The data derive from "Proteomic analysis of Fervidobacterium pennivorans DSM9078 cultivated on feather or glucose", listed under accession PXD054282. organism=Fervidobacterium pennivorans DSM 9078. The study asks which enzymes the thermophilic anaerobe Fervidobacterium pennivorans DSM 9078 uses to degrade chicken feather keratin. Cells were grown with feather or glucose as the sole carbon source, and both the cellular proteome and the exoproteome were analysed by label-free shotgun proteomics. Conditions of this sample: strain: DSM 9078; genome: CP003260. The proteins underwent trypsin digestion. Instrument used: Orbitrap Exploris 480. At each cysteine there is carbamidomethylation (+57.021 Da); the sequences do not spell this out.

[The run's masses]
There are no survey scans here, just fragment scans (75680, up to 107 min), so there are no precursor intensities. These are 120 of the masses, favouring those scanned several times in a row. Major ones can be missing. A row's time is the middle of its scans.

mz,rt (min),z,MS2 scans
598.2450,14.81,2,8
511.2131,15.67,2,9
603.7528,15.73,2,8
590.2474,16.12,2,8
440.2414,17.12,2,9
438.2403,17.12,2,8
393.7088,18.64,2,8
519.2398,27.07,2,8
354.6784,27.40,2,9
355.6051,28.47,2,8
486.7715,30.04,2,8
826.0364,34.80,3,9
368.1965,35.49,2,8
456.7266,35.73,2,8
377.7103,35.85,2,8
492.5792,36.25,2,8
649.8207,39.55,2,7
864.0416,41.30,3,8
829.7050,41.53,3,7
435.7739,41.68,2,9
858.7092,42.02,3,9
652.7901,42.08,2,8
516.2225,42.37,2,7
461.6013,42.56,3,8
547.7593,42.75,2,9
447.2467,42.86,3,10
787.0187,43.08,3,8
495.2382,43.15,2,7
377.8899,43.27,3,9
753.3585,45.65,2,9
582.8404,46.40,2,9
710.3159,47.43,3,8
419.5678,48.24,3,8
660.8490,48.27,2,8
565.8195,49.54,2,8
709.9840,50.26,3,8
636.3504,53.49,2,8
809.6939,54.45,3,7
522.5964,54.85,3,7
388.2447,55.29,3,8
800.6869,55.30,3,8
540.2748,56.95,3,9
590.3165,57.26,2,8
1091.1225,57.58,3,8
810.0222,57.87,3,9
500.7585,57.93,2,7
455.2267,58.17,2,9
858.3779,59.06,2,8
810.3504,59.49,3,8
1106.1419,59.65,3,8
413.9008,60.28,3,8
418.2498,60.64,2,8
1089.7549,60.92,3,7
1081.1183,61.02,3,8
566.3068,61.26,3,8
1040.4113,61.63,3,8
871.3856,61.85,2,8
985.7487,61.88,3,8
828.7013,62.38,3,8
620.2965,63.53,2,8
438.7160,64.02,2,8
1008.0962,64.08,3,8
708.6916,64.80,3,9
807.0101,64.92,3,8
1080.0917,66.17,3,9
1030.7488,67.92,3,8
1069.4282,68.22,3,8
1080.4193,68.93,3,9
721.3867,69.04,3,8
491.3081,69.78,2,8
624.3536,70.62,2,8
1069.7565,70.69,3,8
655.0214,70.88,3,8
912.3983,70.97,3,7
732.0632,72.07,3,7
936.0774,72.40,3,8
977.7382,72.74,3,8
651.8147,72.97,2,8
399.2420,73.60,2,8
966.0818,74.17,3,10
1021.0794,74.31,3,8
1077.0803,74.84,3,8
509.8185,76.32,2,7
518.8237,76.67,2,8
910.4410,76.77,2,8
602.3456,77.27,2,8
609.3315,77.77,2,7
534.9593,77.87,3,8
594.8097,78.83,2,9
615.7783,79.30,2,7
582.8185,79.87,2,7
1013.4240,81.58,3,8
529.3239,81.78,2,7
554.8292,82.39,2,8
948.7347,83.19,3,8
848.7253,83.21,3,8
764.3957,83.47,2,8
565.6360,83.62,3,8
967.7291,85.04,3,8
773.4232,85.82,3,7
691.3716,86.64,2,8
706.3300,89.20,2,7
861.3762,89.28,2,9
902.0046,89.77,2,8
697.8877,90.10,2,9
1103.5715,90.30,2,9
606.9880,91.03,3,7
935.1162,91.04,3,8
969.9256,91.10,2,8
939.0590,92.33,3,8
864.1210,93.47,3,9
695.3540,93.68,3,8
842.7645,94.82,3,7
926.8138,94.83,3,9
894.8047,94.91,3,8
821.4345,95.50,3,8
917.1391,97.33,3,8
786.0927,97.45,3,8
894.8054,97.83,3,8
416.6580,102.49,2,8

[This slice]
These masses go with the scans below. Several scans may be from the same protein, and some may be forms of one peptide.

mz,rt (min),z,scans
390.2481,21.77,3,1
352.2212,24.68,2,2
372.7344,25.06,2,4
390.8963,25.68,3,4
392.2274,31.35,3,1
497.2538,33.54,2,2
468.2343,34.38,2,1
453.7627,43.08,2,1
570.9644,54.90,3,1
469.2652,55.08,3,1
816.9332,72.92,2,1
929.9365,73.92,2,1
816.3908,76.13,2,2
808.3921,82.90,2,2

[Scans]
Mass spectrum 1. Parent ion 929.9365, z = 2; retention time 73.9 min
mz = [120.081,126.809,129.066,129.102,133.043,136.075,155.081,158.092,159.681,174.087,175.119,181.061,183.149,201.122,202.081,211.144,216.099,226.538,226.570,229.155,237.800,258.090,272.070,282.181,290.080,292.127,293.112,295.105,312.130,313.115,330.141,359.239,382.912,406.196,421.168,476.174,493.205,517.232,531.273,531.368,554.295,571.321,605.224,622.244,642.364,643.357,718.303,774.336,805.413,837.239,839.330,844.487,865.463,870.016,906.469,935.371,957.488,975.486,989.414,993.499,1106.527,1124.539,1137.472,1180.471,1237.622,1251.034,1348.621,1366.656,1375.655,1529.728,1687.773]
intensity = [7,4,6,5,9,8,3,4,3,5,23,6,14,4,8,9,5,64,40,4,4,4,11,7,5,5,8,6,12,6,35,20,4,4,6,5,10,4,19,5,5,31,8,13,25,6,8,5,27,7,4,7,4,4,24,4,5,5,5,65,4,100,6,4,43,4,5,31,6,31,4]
Ion assignments: 175.119 y1 +R, 359.239 y3 +AL, 571.321 y5 +PD, 642.364 y6 +A, 805.413 y7 +Y, 906.469 y8 +T, 993.499 y9 +S, 1124.539 y10 +M, 1237.622 y11 +I, 1366.656 y12 +E, 1529.728 y13 +Y, 202.081 b2 +NS, 330.141 b3 +Q, 493.205 b4 +Y, 622.244 b5 +E, 158.092 y1-17, 554.295 y5-17, 975.486 y9-18, 1106.527 y10-18, 312.130 b3-18, 313.115 b3-17, 476.174 b4-17, 605.224 b5-17, 718.303 b6-17, 174.087 a2, 216.099 internal SQ, 292.127 internal QY, 293.112 internal YE, 406.196 internal YEI, 421.168 internal QYE, 136.075 immonium Y
Match: NSQYEIMSTYAPDALR (prob. 0.99)

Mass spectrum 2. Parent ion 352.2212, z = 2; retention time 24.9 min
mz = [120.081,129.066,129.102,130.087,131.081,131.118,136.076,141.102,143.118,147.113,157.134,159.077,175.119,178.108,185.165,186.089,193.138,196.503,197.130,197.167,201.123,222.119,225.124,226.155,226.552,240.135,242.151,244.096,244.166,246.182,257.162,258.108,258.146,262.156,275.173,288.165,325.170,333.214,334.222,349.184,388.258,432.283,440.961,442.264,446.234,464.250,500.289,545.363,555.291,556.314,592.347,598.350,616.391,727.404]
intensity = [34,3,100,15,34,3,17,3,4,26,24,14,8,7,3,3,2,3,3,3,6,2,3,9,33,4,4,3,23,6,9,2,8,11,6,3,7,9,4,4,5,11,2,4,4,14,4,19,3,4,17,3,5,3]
Ion assignments: 147.113 y1 +K, 246.182 y2 +V, 333.214 y3 +S, 432.283 y4 +V, 545.363 y5 +L, 159.077 b2 +SA, 129.102 y1-18, 130.087 y1-17, 131.081 a2, 244.166 a3
Match: SALVSVK (prob. 0.50); else SAIVSVK (prob. 0.50)
The sequence fits with Ile and with Leu.

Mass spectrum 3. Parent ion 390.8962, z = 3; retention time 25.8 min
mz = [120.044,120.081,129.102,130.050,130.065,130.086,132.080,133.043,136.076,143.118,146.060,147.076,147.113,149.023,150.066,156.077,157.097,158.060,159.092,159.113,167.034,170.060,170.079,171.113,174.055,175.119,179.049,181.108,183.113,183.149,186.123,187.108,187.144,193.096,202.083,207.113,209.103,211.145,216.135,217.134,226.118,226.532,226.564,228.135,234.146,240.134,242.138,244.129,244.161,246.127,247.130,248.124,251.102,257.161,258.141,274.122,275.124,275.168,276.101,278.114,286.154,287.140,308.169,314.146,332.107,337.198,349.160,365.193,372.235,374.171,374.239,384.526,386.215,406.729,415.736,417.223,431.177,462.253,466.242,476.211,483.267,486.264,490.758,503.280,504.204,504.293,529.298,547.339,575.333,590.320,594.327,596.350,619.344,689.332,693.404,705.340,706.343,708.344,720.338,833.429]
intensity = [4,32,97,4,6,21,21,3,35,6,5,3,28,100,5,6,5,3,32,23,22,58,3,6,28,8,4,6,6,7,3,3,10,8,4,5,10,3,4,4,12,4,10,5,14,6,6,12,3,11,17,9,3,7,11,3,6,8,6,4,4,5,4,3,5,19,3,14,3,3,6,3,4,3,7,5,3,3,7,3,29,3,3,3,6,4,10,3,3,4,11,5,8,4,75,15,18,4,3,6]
Ion assignments: 175.119 y1 +R, 386.215 y3 +PN, 483.267 y4 +P, 242.138 y4^2, 596.350 y5 +L, 693.404 y6 +P, 415.736 y7^2 +H, 529.298 y10^2 +GVA, 171.113 b2 +IG, 575.333 b6, 466.242 y4-17, 143.118 a2, 547.339 a6
Match: IGVAHPLPPNR (prob. 0.90)
Probably co-isolated: WFKDSEVQK [z=3] - 147.113 y1, 374.239 y3, 462.253 b3, 503.280 y4, 705.340 y6

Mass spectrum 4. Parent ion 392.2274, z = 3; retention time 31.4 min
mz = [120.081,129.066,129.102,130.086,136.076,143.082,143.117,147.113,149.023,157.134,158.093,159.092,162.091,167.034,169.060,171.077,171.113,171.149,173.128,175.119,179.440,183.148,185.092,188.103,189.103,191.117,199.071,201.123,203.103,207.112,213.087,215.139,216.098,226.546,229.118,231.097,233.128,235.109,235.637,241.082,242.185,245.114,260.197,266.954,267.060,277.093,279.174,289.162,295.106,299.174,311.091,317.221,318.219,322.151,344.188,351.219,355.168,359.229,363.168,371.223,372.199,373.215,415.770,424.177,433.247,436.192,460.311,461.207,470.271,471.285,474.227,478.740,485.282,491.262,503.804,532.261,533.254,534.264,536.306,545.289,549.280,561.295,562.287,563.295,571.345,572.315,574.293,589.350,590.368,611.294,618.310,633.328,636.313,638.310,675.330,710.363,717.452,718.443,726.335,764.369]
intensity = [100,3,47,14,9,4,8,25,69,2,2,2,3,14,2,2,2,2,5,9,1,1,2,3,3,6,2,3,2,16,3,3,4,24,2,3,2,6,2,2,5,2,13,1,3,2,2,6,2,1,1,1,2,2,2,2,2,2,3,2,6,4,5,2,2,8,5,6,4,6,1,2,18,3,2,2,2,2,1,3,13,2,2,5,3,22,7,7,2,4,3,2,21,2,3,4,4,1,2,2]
Ion assignments: 147.113 y1 +K, 260.197 y2 +L, 460.311 y4 +SI, 589.350 y5 +E, 717.452 y6 +K, 359.229 y6^2, 415.770 y7^2 +L, 216.098 b2 +NT, 129.102 y1-18, 130.086 y1-17, 242.185 y2-18, 571.345 y5-18, 471.285 y8-18^2, 199.071 b2-17, 188.103 a2
Match: NTELKESILK (prob. 0.90)

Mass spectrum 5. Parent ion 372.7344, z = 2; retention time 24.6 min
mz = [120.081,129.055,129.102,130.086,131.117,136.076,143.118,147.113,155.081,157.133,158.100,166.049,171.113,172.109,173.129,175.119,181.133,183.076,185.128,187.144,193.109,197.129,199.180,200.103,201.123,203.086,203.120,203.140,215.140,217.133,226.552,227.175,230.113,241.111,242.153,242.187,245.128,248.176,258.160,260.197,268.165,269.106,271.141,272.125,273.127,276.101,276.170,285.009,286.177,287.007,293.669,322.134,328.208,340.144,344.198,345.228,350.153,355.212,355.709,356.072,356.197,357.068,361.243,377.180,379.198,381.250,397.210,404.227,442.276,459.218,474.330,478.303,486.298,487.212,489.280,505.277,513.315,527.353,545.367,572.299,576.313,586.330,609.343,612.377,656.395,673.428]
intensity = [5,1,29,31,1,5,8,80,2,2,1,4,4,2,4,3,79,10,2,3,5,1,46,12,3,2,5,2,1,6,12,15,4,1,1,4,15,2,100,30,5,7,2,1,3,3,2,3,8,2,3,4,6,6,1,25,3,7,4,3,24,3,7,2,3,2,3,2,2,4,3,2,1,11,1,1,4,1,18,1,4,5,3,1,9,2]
Ion assignments: 147.113 y1 +K, 260.197 y2 +I, 361.243 y3 +T, 474.330 y4 +L, 545.367 y5 +A, 673.428 y6 +Q, 200.103 b2 +AQ, 271.141 b3 +A, 129.102 y1-18, 130.086 y1-17, 242.187 y2-18, 527.353 y5-18, 656.395 y6-17, 328.208 y6-18^2, 183.076 b2-17, 172.109 a2, 268.165 internal ALT-18, 286.177 internal ALT
Match: AQALTIK (prob. 0.99)

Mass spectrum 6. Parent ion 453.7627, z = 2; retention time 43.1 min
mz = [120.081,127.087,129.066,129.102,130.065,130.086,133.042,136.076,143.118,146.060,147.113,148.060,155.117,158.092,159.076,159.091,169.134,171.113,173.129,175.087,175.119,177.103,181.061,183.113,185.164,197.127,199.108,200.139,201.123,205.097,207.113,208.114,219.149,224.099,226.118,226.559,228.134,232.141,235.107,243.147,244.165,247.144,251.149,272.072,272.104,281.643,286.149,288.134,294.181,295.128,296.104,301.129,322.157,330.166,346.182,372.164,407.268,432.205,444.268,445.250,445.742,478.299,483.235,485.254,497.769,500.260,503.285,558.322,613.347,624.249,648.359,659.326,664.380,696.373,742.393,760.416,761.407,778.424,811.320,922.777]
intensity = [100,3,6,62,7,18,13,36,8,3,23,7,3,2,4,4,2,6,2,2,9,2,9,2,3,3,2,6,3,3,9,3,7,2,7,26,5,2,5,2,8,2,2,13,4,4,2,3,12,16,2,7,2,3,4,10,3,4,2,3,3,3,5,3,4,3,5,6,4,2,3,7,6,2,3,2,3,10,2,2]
Ion assignments: 147.113 y1 +K, 294.181 y2 +F, 407.268 y3 +L, 478.299 y4 +A, 664.380 y5 +W, 778.424 y6 +N, 243.147 b2 +KN, 500.260 b4 +WA, 613.347 b5 +L, 760.416 b6 +F, 129.102 y1-18, 130.086 y1-17, 761.407 y6-17, 226.118 b2-17, 483.235 b4-17, 742.393 b6-18, 445.250 p-17^2, 372.164 internal NWA, 485.254 internal NWAL, 120.081 immonium F, 159.091 immonium W
Match: KNWALFK (prob. 0.99)

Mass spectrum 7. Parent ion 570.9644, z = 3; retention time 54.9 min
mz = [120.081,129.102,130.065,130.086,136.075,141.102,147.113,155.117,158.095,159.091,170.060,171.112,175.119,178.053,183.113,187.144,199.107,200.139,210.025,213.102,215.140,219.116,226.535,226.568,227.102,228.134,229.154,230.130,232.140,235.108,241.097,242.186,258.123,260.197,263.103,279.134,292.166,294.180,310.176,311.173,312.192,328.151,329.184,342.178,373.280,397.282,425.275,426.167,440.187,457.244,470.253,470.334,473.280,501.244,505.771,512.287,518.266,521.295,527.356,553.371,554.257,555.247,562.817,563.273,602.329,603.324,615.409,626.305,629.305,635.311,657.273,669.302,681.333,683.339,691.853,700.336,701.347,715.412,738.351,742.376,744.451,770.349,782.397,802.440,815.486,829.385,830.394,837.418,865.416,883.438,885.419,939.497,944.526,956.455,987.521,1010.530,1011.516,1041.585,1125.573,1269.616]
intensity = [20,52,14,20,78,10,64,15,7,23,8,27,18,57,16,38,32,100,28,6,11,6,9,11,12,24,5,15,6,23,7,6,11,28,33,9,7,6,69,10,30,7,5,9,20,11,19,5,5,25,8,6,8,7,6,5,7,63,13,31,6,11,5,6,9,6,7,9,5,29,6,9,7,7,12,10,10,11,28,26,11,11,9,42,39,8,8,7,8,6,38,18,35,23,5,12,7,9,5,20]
Ion assignments: 175.119 y1 +R, 232.140 y2 +G, 473.280 y4 +QI, 602.329 y5 +E, 715.412 y6 +L, 802.440 y7 +S, 939.497 y8 +H, 470.253 y8^2, 1010.530 y9 +A, 505.771 y9^2, 1125.573 y10 +D, 1269.616 y12 +GS, 635.311 y12^2, 691.853 y13^2 +I, 742.376 y14^2 +T, 228.134 b2 +NI, 329.184 b3 +T, 701.347 b7, 158.095 y1-17, 626.305 y12-18^2, 311.173 b3-18, 683.339 b7-18, 200.139 a2
Match: NITIGSDAHSLEQIGR (prob. 0.99)
Probably co-isolated: M[Oxidation]VDKLYIEAQYYR [z=3] - 501.244 y3, 629.305 y4, 700.336 y5, 829.385 y6

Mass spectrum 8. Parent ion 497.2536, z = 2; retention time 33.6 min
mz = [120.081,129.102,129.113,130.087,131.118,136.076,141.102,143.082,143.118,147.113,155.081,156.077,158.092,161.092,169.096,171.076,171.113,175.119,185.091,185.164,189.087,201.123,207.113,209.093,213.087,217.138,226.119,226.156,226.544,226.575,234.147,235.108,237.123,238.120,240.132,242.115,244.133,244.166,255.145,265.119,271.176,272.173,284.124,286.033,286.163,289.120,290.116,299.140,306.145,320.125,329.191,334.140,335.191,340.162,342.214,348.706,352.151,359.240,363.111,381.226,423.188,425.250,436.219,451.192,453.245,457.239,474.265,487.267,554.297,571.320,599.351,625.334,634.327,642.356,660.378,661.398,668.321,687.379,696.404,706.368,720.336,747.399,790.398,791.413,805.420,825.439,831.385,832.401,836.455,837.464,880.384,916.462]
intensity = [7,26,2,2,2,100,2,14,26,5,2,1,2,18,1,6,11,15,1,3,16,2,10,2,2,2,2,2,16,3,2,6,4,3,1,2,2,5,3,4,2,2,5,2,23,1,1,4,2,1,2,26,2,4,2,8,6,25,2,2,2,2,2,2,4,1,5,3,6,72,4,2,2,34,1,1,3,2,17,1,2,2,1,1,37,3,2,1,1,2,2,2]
Against scan 1, this peptide measures about 865.37 Da lighter. Recurring here: scan 1's y1, y3, y5, y6 and y7.
Ion assignments: 175.119 y1 +R, 359.240 y3 +AL, 474.265 y4 +D, 571.320 y5 +P, 286.163 y5^2, 642.356 y6 +A, 805.420 y7 +Y, 189.087 b2 +ST, 352.151 b3 +Y, 423.188 b4 +A, 158.092 y1-17, 271.176 y2-17, 342.214 y3-17, 457.239 y4-17, 554.297 y5-17, 625.334 y6-17, 171.076 b2-18, 334.140 b3-18, 161.092 a2, 141.102 internal AP-28, 169.096 internal AP, 185.091 internal PD-28, 207.113 internal YA-28, 213.087 internal PD, 235.108 internal YA, 237.123 internal TY-28, 265.119 internal TY, 284.124 internal APD, 129.113 immonium R, 136.076 immonium Y
Match: STYAPDALR (prob. 0.99)

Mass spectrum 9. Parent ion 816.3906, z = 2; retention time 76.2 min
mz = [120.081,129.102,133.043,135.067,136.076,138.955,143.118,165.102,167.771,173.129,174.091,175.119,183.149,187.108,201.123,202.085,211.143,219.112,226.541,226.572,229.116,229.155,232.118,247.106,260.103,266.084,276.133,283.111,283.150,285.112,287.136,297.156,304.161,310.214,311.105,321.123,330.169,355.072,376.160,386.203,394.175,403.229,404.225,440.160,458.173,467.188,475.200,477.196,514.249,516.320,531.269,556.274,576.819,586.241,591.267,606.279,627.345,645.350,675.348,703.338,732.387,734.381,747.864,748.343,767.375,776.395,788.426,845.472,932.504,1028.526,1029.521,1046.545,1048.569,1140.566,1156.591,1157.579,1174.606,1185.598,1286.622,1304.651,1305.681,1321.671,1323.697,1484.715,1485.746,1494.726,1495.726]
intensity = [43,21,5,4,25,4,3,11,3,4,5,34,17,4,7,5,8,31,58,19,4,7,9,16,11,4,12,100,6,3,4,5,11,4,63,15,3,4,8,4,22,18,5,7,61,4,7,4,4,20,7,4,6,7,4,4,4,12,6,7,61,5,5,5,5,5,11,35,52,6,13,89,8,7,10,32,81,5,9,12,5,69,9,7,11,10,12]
Ion assignments: 175.119 y1 +R, 304.161 y2 +E, 403.229 y3 +V, 645.350 y5 +EL, 732.387 y6 +S, 845.472 y7 +I, 932.504 y8 +S, 1046.545 y9 +N, 1174.606 y10 +Q, 1321.671 y11 +F, 311.105 b2 +M[Oxidation]Y, 458.173 b3 +F, 287.136 y2-17, 386.203 y3-17, 627.345 y5-18, 1028.526 y9-18, 1029.521 y9-17, 1156.591 y10-18, 1157.579 y10-17, 1304.651 y11-17, 247.106 b2-64, 394.175 b3-64, 440.160 b3-18, 283.111 a2, 173.129 internal SI-28, 201.123 internal SI, 229.116 internal VE, 276.133 internal FQ, 120.081 immonium F, 136.076 immonium Y
Match: M[Oxidation]YFQNSISELVER (prob. 0.99)

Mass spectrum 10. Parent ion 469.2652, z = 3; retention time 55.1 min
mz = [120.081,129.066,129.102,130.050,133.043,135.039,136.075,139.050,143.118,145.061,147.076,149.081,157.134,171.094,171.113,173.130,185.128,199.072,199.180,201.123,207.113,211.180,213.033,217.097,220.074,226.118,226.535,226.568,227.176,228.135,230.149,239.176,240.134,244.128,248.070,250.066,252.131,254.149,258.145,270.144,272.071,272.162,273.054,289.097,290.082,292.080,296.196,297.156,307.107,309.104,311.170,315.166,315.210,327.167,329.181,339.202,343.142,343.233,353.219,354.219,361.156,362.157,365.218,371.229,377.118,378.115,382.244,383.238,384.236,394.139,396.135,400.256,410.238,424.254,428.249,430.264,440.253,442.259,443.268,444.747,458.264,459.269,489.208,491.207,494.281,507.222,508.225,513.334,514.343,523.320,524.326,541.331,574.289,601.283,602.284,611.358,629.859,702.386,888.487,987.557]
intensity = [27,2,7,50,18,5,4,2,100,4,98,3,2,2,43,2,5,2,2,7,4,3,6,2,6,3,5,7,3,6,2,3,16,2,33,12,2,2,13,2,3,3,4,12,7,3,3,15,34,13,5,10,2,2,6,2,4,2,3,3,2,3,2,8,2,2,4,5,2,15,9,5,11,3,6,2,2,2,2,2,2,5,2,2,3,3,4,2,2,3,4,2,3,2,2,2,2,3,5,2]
Ion assignments: 459.269 y4, 574.289 y5 +D, 702.386 y6 +K, 888.487 y8 +SV, 444.747 y8^2, 987.557 y9 +V, 494.281 y9^2, 629.859 y12^2 +SAL, 217.097 b2-18, 207.113 a2, 120.081 immonium F
Match: FSALVSVKDIGNR (prob. 0.45); else FSAIVSVKDIGNR (prob. 0.45)
The sequence fits with Ile and with Leu.

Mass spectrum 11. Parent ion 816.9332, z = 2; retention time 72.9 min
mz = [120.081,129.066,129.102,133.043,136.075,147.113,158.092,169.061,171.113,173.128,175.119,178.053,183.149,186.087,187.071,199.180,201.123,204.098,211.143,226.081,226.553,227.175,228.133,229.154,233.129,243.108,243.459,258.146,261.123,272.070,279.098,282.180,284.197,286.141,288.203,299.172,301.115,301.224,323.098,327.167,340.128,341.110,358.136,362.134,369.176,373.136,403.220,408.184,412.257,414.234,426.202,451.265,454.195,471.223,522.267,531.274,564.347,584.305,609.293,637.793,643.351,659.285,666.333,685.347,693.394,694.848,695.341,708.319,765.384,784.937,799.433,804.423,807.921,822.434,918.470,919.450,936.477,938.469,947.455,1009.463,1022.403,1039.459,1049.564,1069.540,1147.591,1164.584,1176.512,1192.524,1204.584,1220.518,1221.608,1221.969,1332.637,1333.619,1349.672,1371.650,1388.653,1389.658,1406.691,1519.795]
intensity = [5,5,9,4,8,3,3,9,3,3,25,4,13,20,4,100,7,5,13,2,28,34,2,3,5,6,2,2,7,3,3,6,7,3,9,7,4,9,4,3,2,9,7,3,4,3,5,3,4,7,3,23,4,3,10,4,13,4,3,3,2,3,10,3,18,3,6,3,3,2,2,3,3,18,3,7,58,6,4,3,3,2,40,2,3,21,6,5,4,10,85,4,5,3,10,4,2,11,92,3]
Ion assignments: 175.119 y1 +R, 288.203 y2 +L, 451.265 y3 +Y, 564.347 y4 +I, 693.394 y5 +E, 822.434 y6 +E, 936.477 y7 +N, 1049.564 y8 +I, 1164.584 y9 +D, 1221.608 y10 +G, 1349.672 y11 +Q, 1406.691 y12 +G, 227.175 b2 +LI, 284.197 b3 +G, 412.257 b4 +Q, 584.305 b6 +GD, 158.092 y1-17, 804.423 y6-18, 918.470 y7-18, 919.450 y7-17, 1204.584 y10-17, 1332.637 y11-17, 666.333 y11-18^2, 1389.658 y12-17, 694.848 y12-18^2, 695.341 y12-17^2, 199.180 a2, 807.921 p-18^2, 171.113 internal IG, 186.087 internal GQ, 228.133 internal IN, 243.108 internal GQG, 286.141 internal GDI, 299.172 internal IGQ, 301.115 internal QGD, 358.136 internal GQGD, 373.136 internal NEE, 136.075 immonium Y
Match: LIGQGDINEEIYLR (prob. 0.99)

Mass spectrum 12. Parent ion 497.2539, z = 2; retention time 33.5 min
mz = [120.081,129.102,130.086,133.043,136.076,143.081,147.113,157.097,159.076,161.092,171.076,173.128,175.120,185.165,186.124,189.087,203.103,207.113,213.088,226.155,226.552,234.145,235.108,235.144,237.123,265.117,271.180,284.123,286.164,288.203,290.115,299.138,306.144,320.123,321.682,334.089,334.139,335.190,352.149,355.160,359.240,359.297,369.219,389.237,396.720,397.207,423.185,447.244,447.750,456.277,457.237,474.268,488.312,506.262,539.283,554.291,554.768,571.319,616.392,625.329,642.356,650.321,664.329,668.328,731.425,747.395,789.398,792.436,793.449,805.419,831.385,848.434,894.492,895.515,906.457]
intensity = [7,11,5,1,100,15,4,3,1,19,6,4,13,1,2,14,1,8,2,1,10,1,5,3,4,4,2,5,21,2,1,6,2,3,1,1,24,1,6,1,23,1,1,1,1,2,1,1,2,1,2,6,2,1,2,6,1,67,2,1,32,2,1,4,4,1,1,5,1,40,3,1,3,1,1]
The same precursor as scan 8 and at about the same time. Recurring here: scan 8's b4, y1, y3, y4, y5, y5^2, y6 and y7.
Ion assignments: 175.120 y1 +R, 288.203 y2 +L, 359.240 y3 +A, 474.268 y4 +D, 571.319 y5 +P, 286.164 y5^2, 642.356 y6 +A, 321.682 y6^2, 805.419 y7 +Y, 189.087 b2 +ST, 352.149 b3 +Y, 423.185 b4 +A, 457.237 y4-17, 554.291 y5-17, 625.329 y6-17, 171.076 b2-18, 334.139 b3-18, 161.092 a2, 207.113 internal YA-28, 213.088 internal PD, 235.108 internal YA, 237.123 internal TY-28, 265.117 internal TY, 284.123 internal APD, 355.160 internal APDA, 397.207 internal PDAL, 136.076 immonium Y
Match: STYAPDALR (prob. 0.99)

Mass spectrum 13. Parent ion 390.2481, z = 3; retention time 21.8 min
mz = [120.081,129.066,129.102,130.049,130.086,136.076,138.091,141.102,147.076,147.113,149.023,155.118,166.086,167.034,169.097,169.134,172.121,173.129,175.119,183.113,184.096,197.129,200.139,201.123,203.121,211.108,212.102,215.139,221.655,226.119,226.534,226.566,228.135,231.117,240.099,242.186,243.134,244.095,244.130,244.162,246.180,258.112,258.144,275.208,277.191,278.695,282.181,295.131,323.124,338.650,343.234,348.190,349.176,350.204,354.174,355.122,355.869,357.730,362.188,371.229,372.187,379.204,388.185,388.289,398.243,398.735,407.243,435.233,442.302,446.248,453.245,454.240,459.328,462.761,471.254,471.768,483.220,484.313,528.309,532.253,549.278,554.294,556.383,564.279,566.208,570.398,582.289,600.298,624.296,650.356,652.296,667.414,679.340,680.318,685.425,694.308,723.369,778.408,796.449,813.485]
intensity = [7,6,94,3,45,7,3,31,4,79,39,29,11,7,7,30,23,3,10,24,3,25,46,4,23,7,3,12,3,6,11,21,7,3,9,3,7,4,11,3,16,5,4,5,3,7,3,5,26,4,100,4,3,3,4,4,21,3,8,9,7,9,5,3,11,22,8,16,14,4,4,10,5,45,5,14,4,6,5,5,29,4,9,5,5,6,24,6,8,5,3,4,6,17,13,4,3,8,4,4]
Ion assignments: 147.113 y1 +K, 275.208 y2 +K, 388.289 y3 +L, 459.328 y4 +A, 556.383 y5 +P, 278.695 y5^2, 685.425 y6 +E, 258.144 b2 +KE, 371.229 b3 +I, 484.313 b4 +L, 129.102 y1-18, 130.086 y1-17, 442.302 y4-17, 221.655 y4-17^2, 667.414 y6-18, 343.234 a3, 282.181 internal PAL
Match: KEILEPALKK (prob. 0.99)

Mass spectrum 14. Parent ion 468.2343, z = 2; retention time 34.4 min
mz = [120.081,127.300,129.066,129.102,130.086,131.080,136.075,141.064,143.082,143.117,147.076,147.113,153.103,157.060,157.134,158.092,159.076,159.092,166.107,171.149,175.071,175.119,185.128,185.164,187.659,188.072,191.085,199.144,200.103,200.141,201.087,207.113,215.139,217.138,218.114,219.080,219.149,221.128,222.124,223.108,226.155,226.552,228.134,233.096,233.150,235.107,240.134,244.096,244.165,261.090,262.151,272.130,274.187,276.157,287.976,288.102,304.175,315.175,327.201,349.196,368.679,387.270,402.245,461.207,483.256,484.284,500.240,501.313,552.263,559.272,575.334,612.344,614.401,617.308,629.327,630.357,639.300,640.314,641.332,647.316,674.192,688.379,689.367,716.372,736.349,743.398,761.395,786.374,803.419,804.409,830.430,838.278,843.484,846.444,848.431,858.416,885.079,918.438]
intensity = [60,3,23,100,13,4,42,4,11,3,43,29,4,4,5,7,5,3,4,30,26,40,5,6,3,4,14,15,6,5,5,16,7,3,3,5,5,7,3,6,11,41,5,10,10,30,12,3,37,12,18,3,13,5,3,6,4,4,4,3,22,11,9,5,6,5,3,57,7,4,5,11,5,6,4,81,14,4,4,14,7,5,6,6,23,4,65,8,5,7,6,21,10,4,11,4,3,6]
Ion assignments: 175.119 y1 +R, 274.187 y2 +V, 387.270 y3 +L, 501.313 y4 +N, 630.357 y5 +E, 761.395 y6 +M, 848.431 y7 +S, 175.071 b2 +SS, 158.092 y1-17, 484.284 y4-17, 612.344 y5-18, 157.060 b2-18, 288.102 b3-18, 147.076 a2, 327.201 internal NLV
Match: SSMENLVR (prob. 0.99)

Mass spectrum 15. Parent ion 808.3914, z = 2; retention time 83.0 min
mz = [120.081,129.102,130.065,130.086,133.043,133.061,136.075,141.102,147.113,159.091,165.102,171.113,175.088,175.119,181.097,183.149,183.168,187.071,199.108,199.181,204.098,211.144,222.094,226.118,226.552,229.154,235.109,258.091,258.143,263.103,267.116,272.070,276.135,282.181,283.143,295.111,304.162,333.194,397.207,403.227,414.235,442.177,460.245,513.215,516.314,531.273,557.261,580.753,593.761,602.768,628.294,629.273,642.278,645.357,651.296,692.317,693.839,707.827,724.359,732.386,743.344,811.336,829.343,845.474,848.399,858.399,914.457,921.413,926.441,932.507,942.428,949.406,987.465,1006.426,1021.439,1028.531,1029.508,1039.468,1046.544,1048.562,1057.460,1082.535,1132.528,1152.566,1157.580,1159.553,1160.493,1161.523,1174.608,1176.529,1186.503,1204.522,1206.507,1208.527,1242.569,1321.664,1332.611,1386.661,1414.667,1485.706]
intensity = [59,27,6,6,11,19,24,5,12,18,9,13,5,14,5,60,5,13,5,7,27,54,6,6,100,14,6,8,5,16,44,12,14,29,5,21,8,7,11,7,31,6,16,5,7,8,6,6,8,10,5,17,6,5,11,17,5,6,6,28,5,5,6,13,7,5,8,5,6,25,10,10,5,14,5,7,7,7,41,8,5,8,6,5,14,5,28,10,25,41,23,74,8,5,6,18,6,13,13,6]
Compared with scan 9, this peptide measures about 16.00 Da lighter. The peaks in common include that scan's y3, y5, y6, y7, y8, y9, y10 and y11. Moved by the same mass: scan 9's b2 to 295.111, b3 to 442.177.
Ion assignments: 175.119 y1 +R, 304.162 y2 +E, 403.227 y3 +V, 516.314 y4 +L, 645.357 y5 +E, 732.386 y6 +S, 845.474 y7 +I, 932.507 y8 +S, 1046.544 y9 +N, 1174.608 y10 +Q, 1321.664 y11 +F, 295.111 b2 +MY, 442.177 b3 +F, 414.235 y7-18^2, 1028.531 y9-18, 1029.508 y9-17, 1157.580 y10-17, 267.116 a2, 120.081 immonium F, 136.075 immonium Y
Match: MYFQNSISELVER (prob. 0.99)

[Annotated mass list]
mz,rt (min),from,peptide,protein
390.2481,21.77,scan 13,KEILEPALKK,"ABC-type dipeptide/oligopeptide/nickel transport system, permease component (H9UDD6)"
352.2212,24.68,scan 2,SALVSVK (I or L uncertain),"ABC-type dipeptide/oligopeptide/nickel transport system, permease component (H9UDD6)"
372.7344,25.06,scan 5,AQALTIK,"ABC-type dipeptide/oligopeptide/nickel transport system, permease component (H9UDD6)"
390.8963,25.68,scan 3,IGVAHPLPPNR,"ABC-type dipeptide/oligopeptide/nickel transport system, permease component (H9UDD6)"
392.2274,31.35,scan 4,NTELKESILK,"ABC-type dipeptide/oligopeptide/nickel transport system, permease component (H9UDD6)"
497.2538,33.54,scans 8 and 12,STYAPDALR,"ABC-type dipeptide/oligopeptide/nickel transport system, permease component (H9UDD6)"
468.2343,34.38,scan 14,SSMENLVR,"ABC-type dipeptide/oligopeptide/nickel transport system, permease component (H9UDD6)"
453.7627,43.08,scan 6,KNWALFK,"ABC-type dipeptide/oligopeptide/nickel transport system, permease component (H9UDD6)"
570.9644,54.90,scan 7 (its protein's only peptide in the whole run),NITIGSDAHSLEQIGR,Histidinol-phosphatase (H9UB53) (rests on one peptide)
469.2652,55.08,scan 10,FSALVSVKDIGNR (I or L uncertain),"ABC-type dipeptide/oligopeptide/nickel transport system, permease component (H9UDD6)"
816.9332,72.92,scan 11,LIGQGDINEEIYLR,"ABC-type dipeptide/oligopeptide/nickel transport system, permease component (H9UDD6)"
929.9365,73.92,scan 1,NSQYEIMSTYAPDALR,"ABC-type dipeptide/oligopeptide/nickel transport system, permease component (H9UDD6)"
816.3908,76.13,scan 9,M[Oxidation]YFQNSISELVER,"ABC-type dipeptide/oligopeptide/nickel transport system, permease component (H9UDD6)"
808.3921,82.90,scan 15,MYFQNSISELVER,"ABC-type dipeptide/oligopeptide/nickel transport system, permease component (H9UDD6)"

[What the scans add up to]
- Scans 1, 2, 3, 4, 5, 6, 8, 9, 10, 11, 12, 13, 14 and 15: 12 peptides of ABC-type dipeptide/oligopeptide/nickel transport system, permease component (Ferpe_1460, H9UDD6). These scans cover residues 6-15, 27-33, 117-140, 157-169, 174-186, 346-355, 520-533, 588-598 and 704-710 of its 828 residues.